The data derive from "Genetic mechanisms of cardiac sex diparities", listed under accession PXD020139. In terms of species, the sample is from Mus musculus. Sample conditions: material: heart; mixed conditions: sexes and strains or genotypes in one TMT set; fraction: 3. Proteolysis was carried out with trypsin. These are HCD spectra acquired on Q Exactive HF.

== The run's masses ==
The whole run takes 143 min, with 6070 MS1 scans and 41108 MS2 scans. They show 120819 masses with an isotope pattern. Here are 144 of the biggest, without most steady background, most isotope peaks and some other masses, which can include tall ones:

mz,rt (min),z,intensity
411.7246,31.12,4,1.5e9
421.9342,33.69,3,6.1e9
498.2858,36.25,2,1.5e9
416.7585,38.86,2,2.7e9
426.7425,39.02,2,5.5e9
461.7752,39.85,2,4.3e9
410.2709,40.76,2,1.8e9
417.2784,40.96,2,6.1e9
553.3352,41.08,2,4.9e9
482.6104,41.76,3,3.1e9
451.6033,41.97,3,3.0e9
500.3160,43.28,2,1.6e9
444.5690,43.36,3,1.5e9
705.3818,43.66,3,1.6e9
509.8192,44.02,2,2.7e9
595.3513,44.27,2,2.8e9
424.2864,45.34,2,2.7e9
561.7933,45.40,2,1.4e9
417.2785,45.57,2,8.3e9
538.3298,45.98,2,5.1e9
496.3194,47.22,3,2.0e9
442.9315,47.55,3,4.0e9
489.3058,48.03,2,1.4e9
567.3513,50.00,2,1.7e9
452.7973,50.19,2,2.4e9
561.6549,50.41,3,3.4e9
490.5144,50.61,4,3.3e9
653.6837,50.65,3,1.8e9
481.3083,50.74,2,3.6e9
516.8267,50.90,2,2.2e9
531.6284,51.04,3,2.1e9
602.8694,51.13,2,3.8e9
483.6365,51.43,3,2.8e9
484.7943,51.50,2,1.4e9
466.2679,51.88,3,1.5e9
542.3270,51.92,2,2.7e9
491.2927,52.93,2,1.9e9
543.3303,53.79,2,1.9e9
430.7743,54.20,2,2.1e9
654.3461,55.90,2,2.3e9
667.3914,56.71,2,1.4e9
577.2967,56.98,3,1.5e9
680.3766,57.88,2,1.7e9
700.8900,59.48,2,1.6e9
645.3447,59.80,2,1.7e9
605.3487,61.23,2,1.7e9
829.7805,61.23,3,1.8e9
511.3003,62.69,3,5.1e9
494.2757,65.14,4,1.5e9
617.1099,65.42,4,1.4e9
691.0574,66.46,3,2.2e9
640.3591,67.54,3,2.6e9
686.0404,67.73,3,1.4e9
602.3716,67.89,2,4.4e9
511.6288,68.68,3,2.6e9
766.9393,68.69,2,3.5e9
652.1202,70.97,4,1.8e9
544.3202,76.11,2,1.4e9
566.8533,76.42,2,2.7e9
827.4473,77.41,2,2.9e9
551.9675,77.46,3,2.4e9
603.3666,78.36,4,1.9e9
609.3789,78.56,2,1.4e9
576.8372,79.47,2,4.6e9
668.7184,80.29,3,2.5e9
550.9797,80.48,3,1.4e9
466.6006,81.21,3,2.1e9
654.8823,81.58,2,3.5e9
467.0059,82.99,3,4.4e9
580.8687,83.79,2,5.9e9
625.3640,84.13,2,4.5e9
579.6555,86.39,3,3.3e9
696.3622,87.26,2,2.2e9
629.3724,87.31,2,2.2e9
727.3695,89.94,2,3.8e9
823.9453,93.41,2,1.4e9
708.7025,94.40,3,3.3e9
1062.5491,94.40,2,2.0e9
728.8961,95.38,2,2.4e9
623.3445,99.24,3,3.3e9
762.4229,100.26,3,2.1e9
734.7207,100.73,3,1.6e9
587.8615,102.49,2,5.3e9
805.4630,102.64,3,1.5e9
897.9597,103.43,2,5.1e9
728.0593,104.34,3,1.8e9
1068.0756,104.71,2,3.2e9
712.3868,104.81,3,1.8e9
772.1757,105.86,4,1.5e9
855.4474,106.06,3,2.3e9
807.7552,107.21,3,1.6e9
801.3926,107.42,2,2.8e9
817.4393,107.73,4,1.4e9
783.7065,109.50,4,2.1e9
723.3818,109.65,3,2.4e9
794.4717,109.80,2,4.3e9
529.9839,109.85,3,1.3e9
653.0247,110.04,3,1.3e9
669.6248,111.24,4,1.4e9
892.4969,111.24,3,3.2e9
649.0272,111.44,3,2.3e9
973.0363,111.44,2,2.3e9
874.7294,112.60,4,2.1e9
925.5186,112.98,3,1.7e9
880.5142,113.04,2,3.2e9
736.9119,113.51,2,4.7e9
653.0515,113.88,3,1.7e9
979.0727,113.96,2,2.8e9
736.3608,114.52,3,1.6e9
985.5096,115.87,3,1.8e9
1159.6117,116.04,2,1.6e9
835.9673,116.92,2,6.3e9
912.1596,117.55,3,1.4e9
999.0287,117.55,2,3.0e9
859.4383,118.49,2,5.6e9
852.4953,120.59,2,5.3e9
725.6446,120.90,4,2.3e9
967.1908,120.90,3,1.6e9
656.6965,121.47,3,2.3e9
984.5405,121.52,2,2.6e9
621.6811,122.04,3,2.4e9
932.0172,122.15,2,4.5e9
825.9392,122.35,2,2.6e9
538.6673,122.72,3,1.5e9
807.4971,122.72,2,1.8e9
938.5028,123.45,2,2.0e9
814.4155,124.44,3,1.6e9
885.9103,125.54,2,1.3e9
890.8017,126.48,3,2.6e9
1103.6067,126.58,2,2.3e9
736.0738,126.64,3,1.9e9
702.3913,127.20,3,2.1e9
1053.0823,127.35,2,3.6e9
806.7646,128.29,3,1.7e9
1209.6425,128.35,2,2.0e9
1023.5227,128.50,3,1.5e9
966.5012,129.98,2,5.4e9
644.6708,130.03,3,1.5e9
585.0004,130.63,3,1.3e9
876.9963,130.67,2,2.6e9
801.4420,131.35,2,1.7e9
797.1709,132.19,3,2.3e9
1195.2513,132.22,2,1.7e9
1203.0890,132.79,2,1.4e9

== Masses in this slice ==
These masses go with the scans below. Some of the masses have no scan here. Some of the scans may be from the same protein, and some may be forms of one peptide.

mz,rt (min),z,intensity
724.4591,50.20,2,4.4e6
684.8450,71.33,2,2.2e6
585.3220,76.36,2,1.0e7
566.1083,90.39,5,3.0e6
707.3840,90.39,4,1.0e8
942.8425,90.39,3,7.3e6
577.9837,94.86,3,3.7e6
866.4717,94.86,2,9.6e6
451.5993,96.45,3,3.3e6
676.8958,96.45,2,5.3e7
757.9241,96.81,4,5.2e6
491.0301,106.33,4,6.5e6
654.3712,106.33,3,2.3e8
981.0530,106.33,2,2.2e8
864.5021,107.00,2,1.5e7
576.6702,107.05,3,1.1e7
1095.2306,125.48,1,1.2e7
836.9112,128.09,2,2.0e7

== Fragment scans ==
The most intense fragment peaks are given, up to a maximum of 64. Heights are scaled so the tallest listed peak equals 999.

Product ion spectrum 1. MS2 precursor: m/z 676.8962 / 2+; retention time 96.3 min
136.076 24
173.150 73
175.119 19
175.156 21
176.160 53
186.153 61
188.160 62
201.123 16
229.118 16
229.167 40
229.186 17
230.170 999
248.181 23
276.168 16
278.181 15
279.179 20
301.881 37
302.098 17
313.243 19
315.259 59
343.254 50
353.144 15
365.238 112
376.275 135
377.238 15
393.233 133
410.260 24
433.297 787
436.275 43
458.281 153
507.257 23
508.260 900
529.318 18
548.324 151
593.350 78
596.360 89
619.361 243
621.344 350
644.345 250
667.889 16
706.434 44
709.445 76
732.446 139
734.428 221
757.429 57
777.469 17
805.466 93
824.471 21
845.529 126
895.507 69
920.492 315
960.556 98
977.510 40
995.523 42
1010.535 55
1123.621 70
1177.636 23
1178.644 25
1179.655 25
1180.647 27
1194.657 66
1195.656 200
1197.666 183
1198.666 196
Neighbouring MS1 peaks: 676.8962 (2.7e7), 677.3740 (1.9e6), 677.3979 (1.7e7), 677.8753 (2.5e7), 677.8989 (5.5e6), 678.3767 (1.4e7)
Possible identities:
* (tmt)-YDIIADGK(tmt), 99%
Source protein: Titin (Ttn, A2ASS6)
Annotated peaks: imm Y (136.08), internal DI-CO (201.12), internal DI (229.12), cleaved tag (230.17), a1 (365.24), y1 (376.28), b1 (393.23), y2 (433.30), b2 (508.26), y3 (548.32), a3 (593.35), y4 (619.36), b3 (621.34), parent-H2O++ (667.89), a4 (706.43), y5 (732.45), b4 (734.43), a5 (777.47), b5 (805.47), y6 (845.53), b6 (920.49), y7 (960.56), b7 (977.51)

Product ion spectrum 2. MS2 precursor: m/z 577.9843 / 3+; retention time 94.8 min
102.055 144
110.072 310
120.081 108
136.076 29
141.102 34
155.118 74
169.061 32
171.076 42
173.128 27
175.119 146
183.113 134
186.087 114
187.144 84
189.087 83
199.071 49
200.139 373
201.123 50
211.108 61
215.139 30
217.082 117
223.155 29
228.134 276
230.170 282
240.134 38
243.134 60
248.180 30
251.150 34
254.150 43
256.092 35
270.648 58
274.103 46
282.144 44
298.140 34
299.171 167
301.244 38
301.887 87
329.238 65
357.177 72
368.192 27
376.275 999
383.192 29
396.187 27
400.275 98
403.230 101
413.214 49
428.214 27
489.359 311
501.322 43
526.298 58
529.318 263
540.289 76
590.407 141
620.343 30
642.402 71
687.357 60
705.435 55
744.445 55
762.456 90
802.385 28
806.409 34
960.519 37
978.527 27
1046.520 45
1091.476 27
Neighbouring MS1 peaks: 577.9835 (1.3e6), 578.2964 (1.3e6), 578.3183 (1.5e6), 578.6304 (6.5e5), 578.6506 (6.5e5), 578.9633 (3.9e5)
Possible identities:
* NLANLEVSEGDTIK(tmt), 99%
Source protein: Titin (Ttn, A2ASS6)
Annotated peaks: imm E (102.06), internal AN (186.09), internal TI-CO (187.14), internal SE-CO (189.09), internal SE-H2O (199.07), a2 (200.14), b2-NH3 (211.11), internal TI (215.14), internal SE (217.08), b2 (228.13), cleaved tag (230.17), internal LE (243.13), internal SEG-H2O (256.09), internal SEG (274.10), b3-NH3 (282.14), b3 (299.17), internal NLE (357.18), y1 (376.28), b4-NH3 (396.19), b4 (413.21), internal ANLE (428.21), y2 (489.36), b5 (526.30), y3 (590.41), y4 (705.44), y5-H2O (744.45), y5 (762.46), y7-H2O (960.52), y7 (978.53)

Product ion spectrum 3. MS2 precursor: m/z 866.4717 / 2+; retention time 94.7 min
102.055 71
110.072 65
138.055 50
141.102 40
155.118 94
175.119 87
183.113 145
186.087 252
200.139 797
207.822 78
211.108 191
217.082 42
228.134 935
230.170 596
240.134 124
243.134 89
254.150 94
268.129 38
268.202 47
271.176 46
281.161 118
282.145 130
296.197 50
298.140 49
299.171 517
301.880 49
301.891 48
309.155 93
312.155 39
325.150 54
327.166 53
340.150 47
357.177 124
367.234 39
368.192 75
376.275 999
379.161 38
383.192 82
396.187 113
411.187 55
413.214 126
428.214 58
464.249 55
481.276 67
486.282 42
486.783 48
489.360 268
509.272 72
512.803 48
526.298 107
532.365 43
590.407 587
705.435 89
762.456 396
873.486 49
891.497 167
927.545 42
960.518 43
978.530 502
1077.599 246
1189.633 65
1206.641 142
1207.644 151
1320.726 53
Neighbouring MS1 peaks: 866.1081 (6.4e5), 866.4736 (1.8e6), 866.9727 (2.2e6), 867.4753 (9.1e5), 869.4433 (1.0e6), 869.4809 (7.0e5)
The same neutral mass as scan 2, in a different charge state and at about the same time. Recurring here: that scan's b4, b5, y1, y2, y3, y4, y5 and y7.
Possible identities:
* NLANLEVSEGDTIK(tmt), 99%
Source protein: Titin (Ttn, A2ASS6)
Annotated peaks: imm E (102.06), internal AN (186.09), a2 (200.14), b2-NH3 (211.11), internal SE (217.08), b2 (228.13), cleaved tag (230.17), internal LE (243.13), a3 (271.18), b3-H2O (281.16), b3-NH3 (282.15), b3 (299.17), internal NLE (357.18), y1 (376.28), b4-NH3 (396.19), b4 (413.21), internal ANLE (428.21), y2 (489.36), b5-NH3 (509.27), b5 (526.30), y3 (590.41), y4 (705.44), y5 (762.46), y6-H2O (873.49), y6 (891.50), y7-H2O (960.52), y7 (978.53), y8 (1077.60), y9 (1206.64), y9 M+1 (1207.64)

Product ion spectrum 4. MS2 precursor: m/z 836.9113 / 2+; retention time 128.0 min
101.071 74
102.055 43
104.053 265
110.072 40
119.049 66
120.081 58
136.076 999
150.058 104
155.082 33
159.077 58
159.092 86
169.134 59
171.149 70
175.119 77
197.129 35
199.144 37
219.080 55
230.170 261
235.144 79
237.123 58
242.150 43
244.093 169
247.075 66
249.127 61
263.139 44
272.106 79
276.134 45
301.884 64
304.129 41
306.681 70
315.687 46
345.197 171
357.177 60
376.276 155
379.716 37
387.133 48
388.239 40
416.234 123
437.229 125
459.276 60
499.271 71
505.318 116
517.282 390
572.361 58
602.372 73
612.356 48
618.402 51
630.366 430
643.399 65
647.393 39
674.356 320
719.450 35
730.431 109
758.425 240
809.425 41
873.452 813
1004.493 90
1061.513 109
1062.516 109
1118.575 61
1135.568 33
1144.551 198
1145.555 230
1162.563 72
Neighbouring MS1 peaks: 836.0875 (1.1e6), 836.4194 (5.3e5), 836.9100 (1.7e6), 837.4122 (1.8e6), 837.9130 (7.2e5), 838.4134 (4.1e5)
Possible identities:
* (tmt)-DATLQDMGTYVVM, 99%
Source protein: Titin (Ttn, A2ASS6)
Annotated peaks: imm Q (101.07), imm M (104.05), imm Y (136.08), y1 (150.06), internal GT (159.08), internal VV-CO (171.15), internal VV (199.14), internal DM-CO (219.08), cleaved tag (230.17), internal YV-CO (235.14), internal LQ (242.15), internal QD (244.09), internal DM (247.08), y2 (249.13), internal YV (263.14), b1 (345.20), internal LQD (357.18), a2 (388.24), b2 (416.23), b3-H2O (499.27), b3 (517.28), a4 (602.37), b4-H2O (612.36), b4 (630.37), a5 (730.43), b5 (758.43), b6 (873.45), b7 (1004.49), b8 (1061.51), b8 M+1 (1062.52), b9-H2O (1144.55), b9-H2O M+1 (1145.56), b9 (1162.56)

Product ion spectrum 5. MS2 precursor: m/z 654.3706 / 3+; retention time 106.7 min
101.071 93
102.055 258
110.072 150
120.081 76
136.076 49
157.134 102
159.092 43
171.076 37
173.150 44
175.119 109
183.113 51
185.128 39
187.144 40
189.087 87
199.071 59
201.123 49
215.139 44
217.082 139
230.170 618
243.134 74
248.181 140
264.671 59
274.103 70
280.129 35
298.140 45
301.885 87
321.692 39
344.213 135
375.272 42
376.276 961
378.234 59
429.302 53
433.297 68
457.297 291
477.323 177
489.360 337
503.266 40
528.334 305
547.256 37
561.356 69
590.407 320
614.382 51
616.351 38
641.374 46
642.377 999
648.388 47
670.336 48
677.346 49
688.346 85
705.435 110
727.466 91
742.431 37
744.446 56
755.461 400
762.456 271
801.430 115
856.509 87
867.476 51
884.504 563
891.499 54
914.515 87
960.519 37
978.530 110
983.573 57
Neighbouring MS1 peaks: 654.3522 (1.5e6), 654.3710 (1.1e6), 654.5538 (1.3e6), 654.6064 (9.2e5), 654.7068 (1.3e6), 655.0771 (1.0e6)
Compared with scan 2, the neutral mass is about 229.16 Da heavier. The peaks in common include scan 2's y1, y2, y3, y4, y5 and y7. Shifted by that mass: that scan's b2 to 457.30, b3 to 528.33, b4 to 642.38, b5 to 755.46.
Possible identities:
* (tmt)-NLANLEVSEGDTIK(tmt), 99%
Source protein: Titin (Ttn, A2ASS6)
Annotated peaks: imm E (102.06), internal LA-CO (157.13), internal LA (185.13), internal TI-CO (187.14), internal SE-CO (189.09), internal SE-H2O (199.07), internal TI (215.14), internal SE (217.08), cleaved tag (230.17), internal LE (243.13), internal SEG (274.10), b1 (344.21), y1 (376.28), a2 (429.30), b2 (457.30), y2 (489.36), b3 (528.33), y3 (590.41), a4 (614.38), b4 (642.38), y4 (705.44), a5 (727.47), y5-H2O (744.45), b5 (755.46), y5 (762.46), a6 (856.51), b6-NH3 (867.48), b6 (884.50), y6 (891.50), y7-H2O (960.52), y7 (978.53), b7 (983.57)

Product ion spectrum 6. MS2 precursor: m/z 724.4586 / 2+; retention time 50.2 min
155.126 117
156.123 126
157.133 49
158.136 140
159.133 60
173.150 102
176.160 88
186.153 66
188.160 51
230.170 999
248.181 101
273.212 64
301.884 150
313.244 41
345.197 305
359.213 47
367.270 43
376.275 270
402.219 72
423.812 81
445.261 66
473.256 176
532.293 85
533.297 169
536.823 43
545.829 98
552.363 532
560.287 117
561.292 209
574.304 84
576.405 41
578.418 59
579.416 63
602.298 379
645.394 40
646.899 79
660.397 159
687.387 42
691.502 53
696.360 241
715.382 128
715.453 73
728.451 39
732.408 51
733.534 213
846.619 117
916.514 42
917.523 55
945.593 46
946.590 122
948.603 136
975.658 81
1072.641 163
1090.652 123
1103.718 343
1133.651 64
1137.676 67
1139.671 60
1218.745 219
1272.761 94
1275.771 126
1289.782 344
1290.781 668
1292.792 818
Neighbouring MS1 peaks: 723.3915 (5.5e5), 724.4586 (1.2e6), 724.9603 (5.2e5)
Possible identities:
* (tmt)-DGAEIK(tmt)K(tmt), 99%
Source protein: Titin (Ttn, A2ASS6)
Annotated peaks: cleaved tag (230.17), b1 (345.20), y1 (376.28), b2 (402.22), a3 (445.26), b3 (473.26), b6++ (536.82), y6++ (552.36), a4 (574.30), b4 (602.30), a5 (687.39), b5 (715.38), parent-H2O++ (715.45), y2 (733.53), y3 (846.62), y4 (975.66), b6 (1072.64), y6 (1103.72)

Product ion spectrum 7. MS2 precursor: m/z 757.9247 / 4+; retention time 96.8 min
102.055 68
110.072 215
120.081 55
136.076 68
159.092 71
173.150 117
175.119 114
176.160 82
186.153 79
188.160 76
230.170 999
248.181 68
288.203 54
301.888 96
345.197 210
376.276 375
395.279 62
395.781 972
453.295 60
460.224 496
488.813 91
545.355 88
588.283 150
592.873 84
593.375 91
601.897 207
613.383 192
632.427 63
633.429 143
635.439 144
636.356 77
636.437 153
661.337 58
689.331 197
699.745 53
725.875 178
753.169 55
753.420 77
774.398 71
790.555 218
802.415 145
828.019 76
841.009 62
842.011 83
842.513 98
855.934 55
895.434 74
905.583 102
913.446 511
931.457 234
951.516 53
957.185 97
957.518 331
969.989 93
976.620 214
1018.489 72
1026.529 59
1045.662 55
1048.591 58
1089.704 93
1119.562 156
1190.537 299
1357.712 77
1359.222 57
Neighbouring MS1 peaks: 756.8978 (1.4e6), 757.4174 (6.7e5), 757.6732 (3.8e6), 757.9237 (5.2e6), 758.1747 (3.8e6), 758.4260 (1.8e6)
Possible identities:
* (tmt)-DDQTLESGDK(tmt)YDIIADGK(tmt)K(tmt) selected as M+1, 99%
Source protein: Titin (Ttn, A2ASS6)
Annotated peaks: imm E (102.06), imm Y (136.08), cleaved tag (230.17), b1 (345.20), y1 (376.28), y3++ (395.78), y4++ (453.30), b2 (460.22), y5++ (488.81), y6++ (545.36), b3 (588.28), y7++ (601.90), y10+++ (613.38), internal DK(tmt)Y (636.36), a4 (661.34), b4 (689.33), y13+++ (699.75), parent-H2O++++ (753.17), parent-NH3++++ (753.42), b10++ (774.40), y3 (790.56), b5 (802.42), b11++ (855.93), y4 (905.58), b12++ (913.45), b6 (931.46), b13++ (969.99), y5 (976.62), b7 (1018.49), b14++ (1026.53), y6 (1089.70), b16++ (1119.56), b9 (1190.54)

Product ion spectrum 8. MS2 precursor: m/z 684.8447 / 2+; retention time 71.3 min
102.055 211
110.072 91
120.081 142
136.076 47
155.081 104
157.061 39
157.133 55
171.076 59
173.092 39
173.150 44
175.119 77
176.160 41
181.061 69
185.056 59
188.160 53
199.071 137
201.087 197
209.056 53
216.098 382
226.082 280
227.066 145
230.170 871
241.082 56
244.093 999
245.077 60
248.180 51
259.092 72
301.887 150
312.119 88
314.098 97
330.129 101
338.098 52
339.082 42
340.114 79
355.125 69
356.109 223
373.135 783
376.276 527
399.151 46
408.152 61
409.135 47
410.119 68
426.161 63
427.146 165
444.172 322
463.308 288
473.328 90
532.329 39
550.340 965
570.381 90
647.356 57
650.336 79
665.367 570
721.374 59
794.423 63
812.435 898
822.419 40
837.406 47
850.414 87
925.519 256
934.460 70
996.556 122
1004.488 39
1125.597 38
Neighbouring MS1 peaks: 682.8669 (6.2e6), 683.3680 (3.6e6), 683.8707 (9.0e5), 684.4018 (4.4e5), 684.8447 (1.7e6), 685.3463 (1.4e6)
Possible identities:
* NEEAIFDSSK(tmt), 99%
Source protein: Titin (Ttn, A2ASS6)
Annotated peaks: imm E (102.06), imm F (120.08), internal EA-CO (173.09), internal EA (201.09), a2 (216.10), b2-H2O (226.08), b2-NH3 (227.07), cleaved tag (230.17), internal EE-H2O (241.08), b2 (244.09), internal EE (259.09), internal EEA-H2O (312.12), internal EEA (330.13), b3-H2O (355.13), b3-NH3 (356.11), b3 (373.14), y1 (376.28), b4-H2O (426.16), b4-NH3 (427.15), b4 (444.17), y2 (463.31), y3-H2O (532.33), y3 (550.34), y4-H2O (647.36), y4 (665.37), y5-H2O (794.42), y5 (812.44), y6 (925.52), y7 (996.56), y8 (1125.60)

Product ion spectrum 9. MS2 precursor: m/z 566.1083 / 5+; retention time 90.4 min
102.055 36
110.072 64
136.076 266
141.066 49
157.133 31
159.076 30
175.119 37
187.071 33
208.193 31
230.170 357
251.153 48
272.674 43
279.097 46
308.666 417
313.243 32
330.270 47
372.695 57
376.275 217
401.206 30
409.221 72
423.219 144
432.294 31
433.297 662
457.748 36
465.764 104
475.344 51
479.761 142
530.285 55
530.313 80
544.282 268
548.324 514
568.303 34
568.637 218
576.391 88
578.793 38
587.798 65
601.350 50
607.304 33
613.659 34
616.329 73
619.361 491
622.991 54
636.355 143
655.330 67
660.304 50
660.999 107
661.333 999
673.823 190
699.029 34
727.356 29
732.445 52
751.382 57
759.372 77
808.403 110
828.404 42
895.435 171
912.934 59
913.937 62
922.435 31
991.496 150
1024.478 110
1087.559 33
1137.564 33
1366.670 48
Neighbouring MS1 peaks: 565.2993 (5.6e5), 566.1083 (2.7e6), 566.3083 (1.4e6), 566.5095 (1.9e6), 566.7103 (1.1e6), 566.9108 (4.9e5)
Compared with scan 1, the neutral mass is about 1473.73 Da heavier. Shared peaks include that scan's y1, y2, y3, y4 and y5.
Possible identities:
* (tmt)-RDDQTLESGDK(tmt)YDIIADGK(tmt), 99%
Source protein: Titin (Ttn, A2ASS6)
Annotated peaks: imm E (102.06), imm Y (136.08), internal AD-CO (159.08), internal AD (187.07), cleaved tag (230.17), b2++ (251.15), internal YD (279.10), b3++ (308.67), b4++ (372.70), y1 (376.28), b5++ (423.22), y2 (433.30), b6++ (479.76), y3-H2O (530.31), b7++ (544.28), y3 (548.32), b11+++ (568.64), b8-H2O++ (578.79), b8++ (587.80), y4-H2O (601.35), b9-H2O++ (607.30), b3 (616.33), y4 (619.36), b12+++ (622.99), internal DK(tmt)Y (636.36), b13+++ (661.33), b10++ (673.82), b14+++ (699.03), b4-NH3 (727.36), y5 (732.45), internal DK(tmt)YD (751.38), b5-NH3 (828.40), b13++ (991.50), b7 (1087.56)
Probably co-isolated: (tmt)-EDEGVYTVTVK(tmt) (3+), giving y2 (475.34), y3 (576.39), b4 (660.30), b5 (759.37), b6 (922.44)

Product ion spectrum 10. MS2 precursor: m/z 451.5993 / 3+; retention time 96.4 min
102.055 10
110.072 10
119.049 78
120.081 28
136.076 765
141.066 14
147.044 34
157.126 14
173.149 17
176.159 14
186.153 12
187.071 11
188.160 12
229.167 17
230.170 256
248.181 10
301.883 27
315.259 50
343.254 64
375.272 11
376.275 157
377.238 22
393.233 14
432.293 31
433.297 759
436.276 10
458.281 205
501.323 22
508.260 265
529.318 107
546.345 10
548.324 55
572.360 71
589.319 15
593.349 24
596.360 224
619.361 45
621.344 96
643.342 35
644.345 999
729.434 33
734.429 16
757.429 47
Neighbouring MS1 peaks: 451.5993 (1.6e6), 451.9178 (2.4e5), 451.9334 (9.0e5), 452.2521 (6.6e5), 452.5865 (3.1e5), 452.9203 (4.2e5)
Same neutral mass as scan 1, at another charge and at about the same time. The peaks in common include scan 1's b1, b2, b3, b4, y1, y2, y3 and y4.
Possible identities:
* (tmt)-YDIIADGK(tmt), 98%
Source protein: Titin (Ttn, A2ASS6)
Annotated peaks: imm Y (136.08), internal AD (187.07), cleaved tag (230.17), y1 (376.28), b1 (393.23), y2 (433.30), b2 (508.26), y3 (548.32), a3 (593.35), y4 (619.36), b3 (621.34), b4 (734.43)
Probably co-isolated: (tmt)-IDADIYGK(tmt) (3+), giving b2 (458.28), b3 (529.32), y3 (596.36), b4 (644.35), b5 (757.43)

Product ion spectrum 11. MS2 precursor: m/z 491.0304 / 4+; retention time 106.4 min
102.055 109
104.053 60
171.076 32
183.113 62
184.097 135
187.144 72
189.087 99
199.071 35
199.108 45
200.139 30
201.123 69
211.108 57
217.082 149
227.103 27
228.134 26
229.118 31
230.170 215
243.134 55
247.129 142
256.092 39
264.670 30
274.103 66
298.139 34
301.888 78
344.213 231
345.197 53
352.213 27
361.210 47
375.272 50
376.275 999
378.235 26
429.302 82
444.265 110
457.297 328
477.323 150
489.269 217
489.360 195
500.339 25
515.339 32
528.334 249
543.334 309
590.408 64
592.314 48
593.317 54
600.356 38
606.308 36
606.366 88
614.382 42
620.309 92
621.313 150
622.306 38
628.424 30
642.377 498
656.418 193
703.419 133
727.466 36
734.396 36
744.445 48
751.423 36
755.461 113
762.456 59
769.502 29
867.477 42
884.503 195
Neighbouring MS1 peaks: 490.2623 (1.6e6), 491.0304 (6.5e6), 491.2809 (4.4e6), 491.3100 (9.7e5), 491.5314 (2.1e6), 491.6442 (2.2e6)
Same neutral mass as scan 5, at another charge and at about the same time. Recurring here: scan 5's b3, b4, b5, b6, y1, y2, y3 and y5.
Possible identities:
* (tmt)-NLANLEVSEGDTIK(tmt), 99%
Source protein: Titin (Ttn, A2ASS6)
Annotated peaks: imm E (102.06), internal SE-CO (189.09), internal SE-H2O (199.07), internal NL-CO (200.14), internal EV-CO (201.12), internal EV-H2O (211.11), internal SE (217.08), internal NL (228.13), internal EV (229.12), cleaved tag (230.17), internal LE (243.13), internal SEG-H2O (256.09), internal SEG (274.10), b1 (344.21), y1 (376.28), a2 (429.30), b2 (457.30), y2 (489.36), a3 (500.34), b3 (528.33), y3 (590.41), a4 (614.38), b4 (642.38), a5 (727.47), y5-H2O (744.45), b5 (755.46), y5 (762.46), b6-NH3 (867.48), b6 (884.50)

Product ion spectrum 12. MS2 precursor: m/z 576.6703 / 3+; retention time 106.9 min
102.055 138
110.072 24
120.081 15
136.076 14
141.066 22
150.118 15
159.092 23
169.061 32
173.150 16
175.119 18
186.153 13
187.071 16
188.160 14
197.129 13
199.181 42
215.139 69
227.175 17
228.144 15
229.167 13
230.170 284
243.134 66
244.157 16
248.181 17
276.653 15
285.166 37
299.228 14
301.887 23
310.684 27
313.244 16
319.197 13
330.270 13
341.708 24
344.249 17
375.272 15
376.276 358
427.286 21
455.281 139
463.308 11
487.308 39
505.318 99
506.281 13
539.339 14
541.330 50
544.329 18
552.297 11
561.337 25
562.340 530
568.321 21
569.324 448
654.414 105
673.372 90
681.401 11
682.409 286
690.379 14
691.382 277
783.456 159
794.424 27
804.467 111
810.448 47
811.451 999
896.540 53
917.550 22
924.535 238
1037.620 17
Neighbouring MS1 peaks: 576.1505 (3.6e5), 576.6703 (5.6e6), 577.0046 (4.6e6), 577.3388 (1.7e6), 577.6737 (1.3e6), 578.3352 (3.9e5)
Possible identities:
* (tmt)-PQNLEILEGEK(tmt), 99%
Source protein: Titin (Ttn, A2ASS6)
Annotated peaks: imm E (102.06), internal EG-H2O (169.06), internal EG (187.07), internal IL-CO (199.18), internal LE-CO (215.14), internal IL (227.18), cleaved tag (230.17), internal LE (243.13), y2-H2O++ (244.16), a1 (299.23), y1 (376.28), a2 (427.29), b2 (455.28), y2-H2O (487.31), y2 (505.32), a3 (541.33), y3-H2O (544.33), b3-NH3 (552.30), y3 (562.34), b3 (569.32), a4 (654.41), y4-H2O (673.37), b4 (682.41), y4 (691.38), a5 (783.46), b5-NH3 (794.42), y5 (804.47), b5 (811.45), a6 (896.54), y6 (917.55), b6 (924.54), b7 (1037.62)

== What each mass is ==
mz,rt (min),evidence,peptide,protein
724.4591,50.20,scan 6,(tmt)-DGAEIK(tmt)K(tmt),Ttn
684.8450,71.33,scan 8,NEEAIFDSSK(tmt),Ttn
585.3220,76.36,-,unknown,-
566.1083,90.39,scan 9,(tmt)-RDDQTLESGDK(tmt)YDIIADGK(tmt),Ttn
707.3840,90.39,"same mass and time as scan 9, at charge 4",(tmt)-RDDQTLESGDK(tmt)YDIIADGK(tmt),Ttn
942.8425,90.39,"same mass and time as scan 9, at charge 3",(tmt)-RDDQTLESGDK(tmt)YDIIADGK(tmt),Ttn
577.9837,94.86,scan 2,NLANLEVSEGDTIK(tmt),Ttn
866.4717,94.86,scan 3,NLANLEVSEGDTIK(tmt),Ttn
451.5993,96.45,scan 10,(tmt)-YDIIADGK(tmt),Ttn
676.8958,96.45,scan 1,(tmt)-YDIIADGK(tmt),Ttn
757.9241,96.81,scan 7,(tmt)-DDQTLESGDK(tmt)YDIIADGK(tmt)K(tmt) selected as M+1,Ttn
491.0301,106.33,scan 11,(tmt)-NLANLEVSEGDTIK(tmt),Ttn
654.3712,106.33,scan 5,(tmt)-NLANLEVSEGDTIK(tmt),Ttn
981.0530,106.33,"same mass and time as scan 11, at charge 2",(tmt)-NLANLEVSEGDTIK(tmt),Ttn
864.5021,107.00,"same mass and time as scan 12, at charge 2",(tmt)-PQNLEILEGEK(tmt),Ttn
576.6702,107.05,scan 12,(tmt)-PQNLEILEGEK(tmt),Ttn
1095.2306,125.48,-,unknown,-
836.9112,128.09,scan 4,(tmt)-DATLQDMGTYVVM,Ttn

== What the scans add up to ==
- Scans 1, 2, 3, 4, 5, 6, 7, 8, 9, 10, 11 and 12: 8 peptides of Titin (Ttn, A2ASS6). These scans cover residues 14198-14204, 14257-14270, 14347-14357, 14375-14394, 14401-14413 and 14464-14473 of its 35213 residues.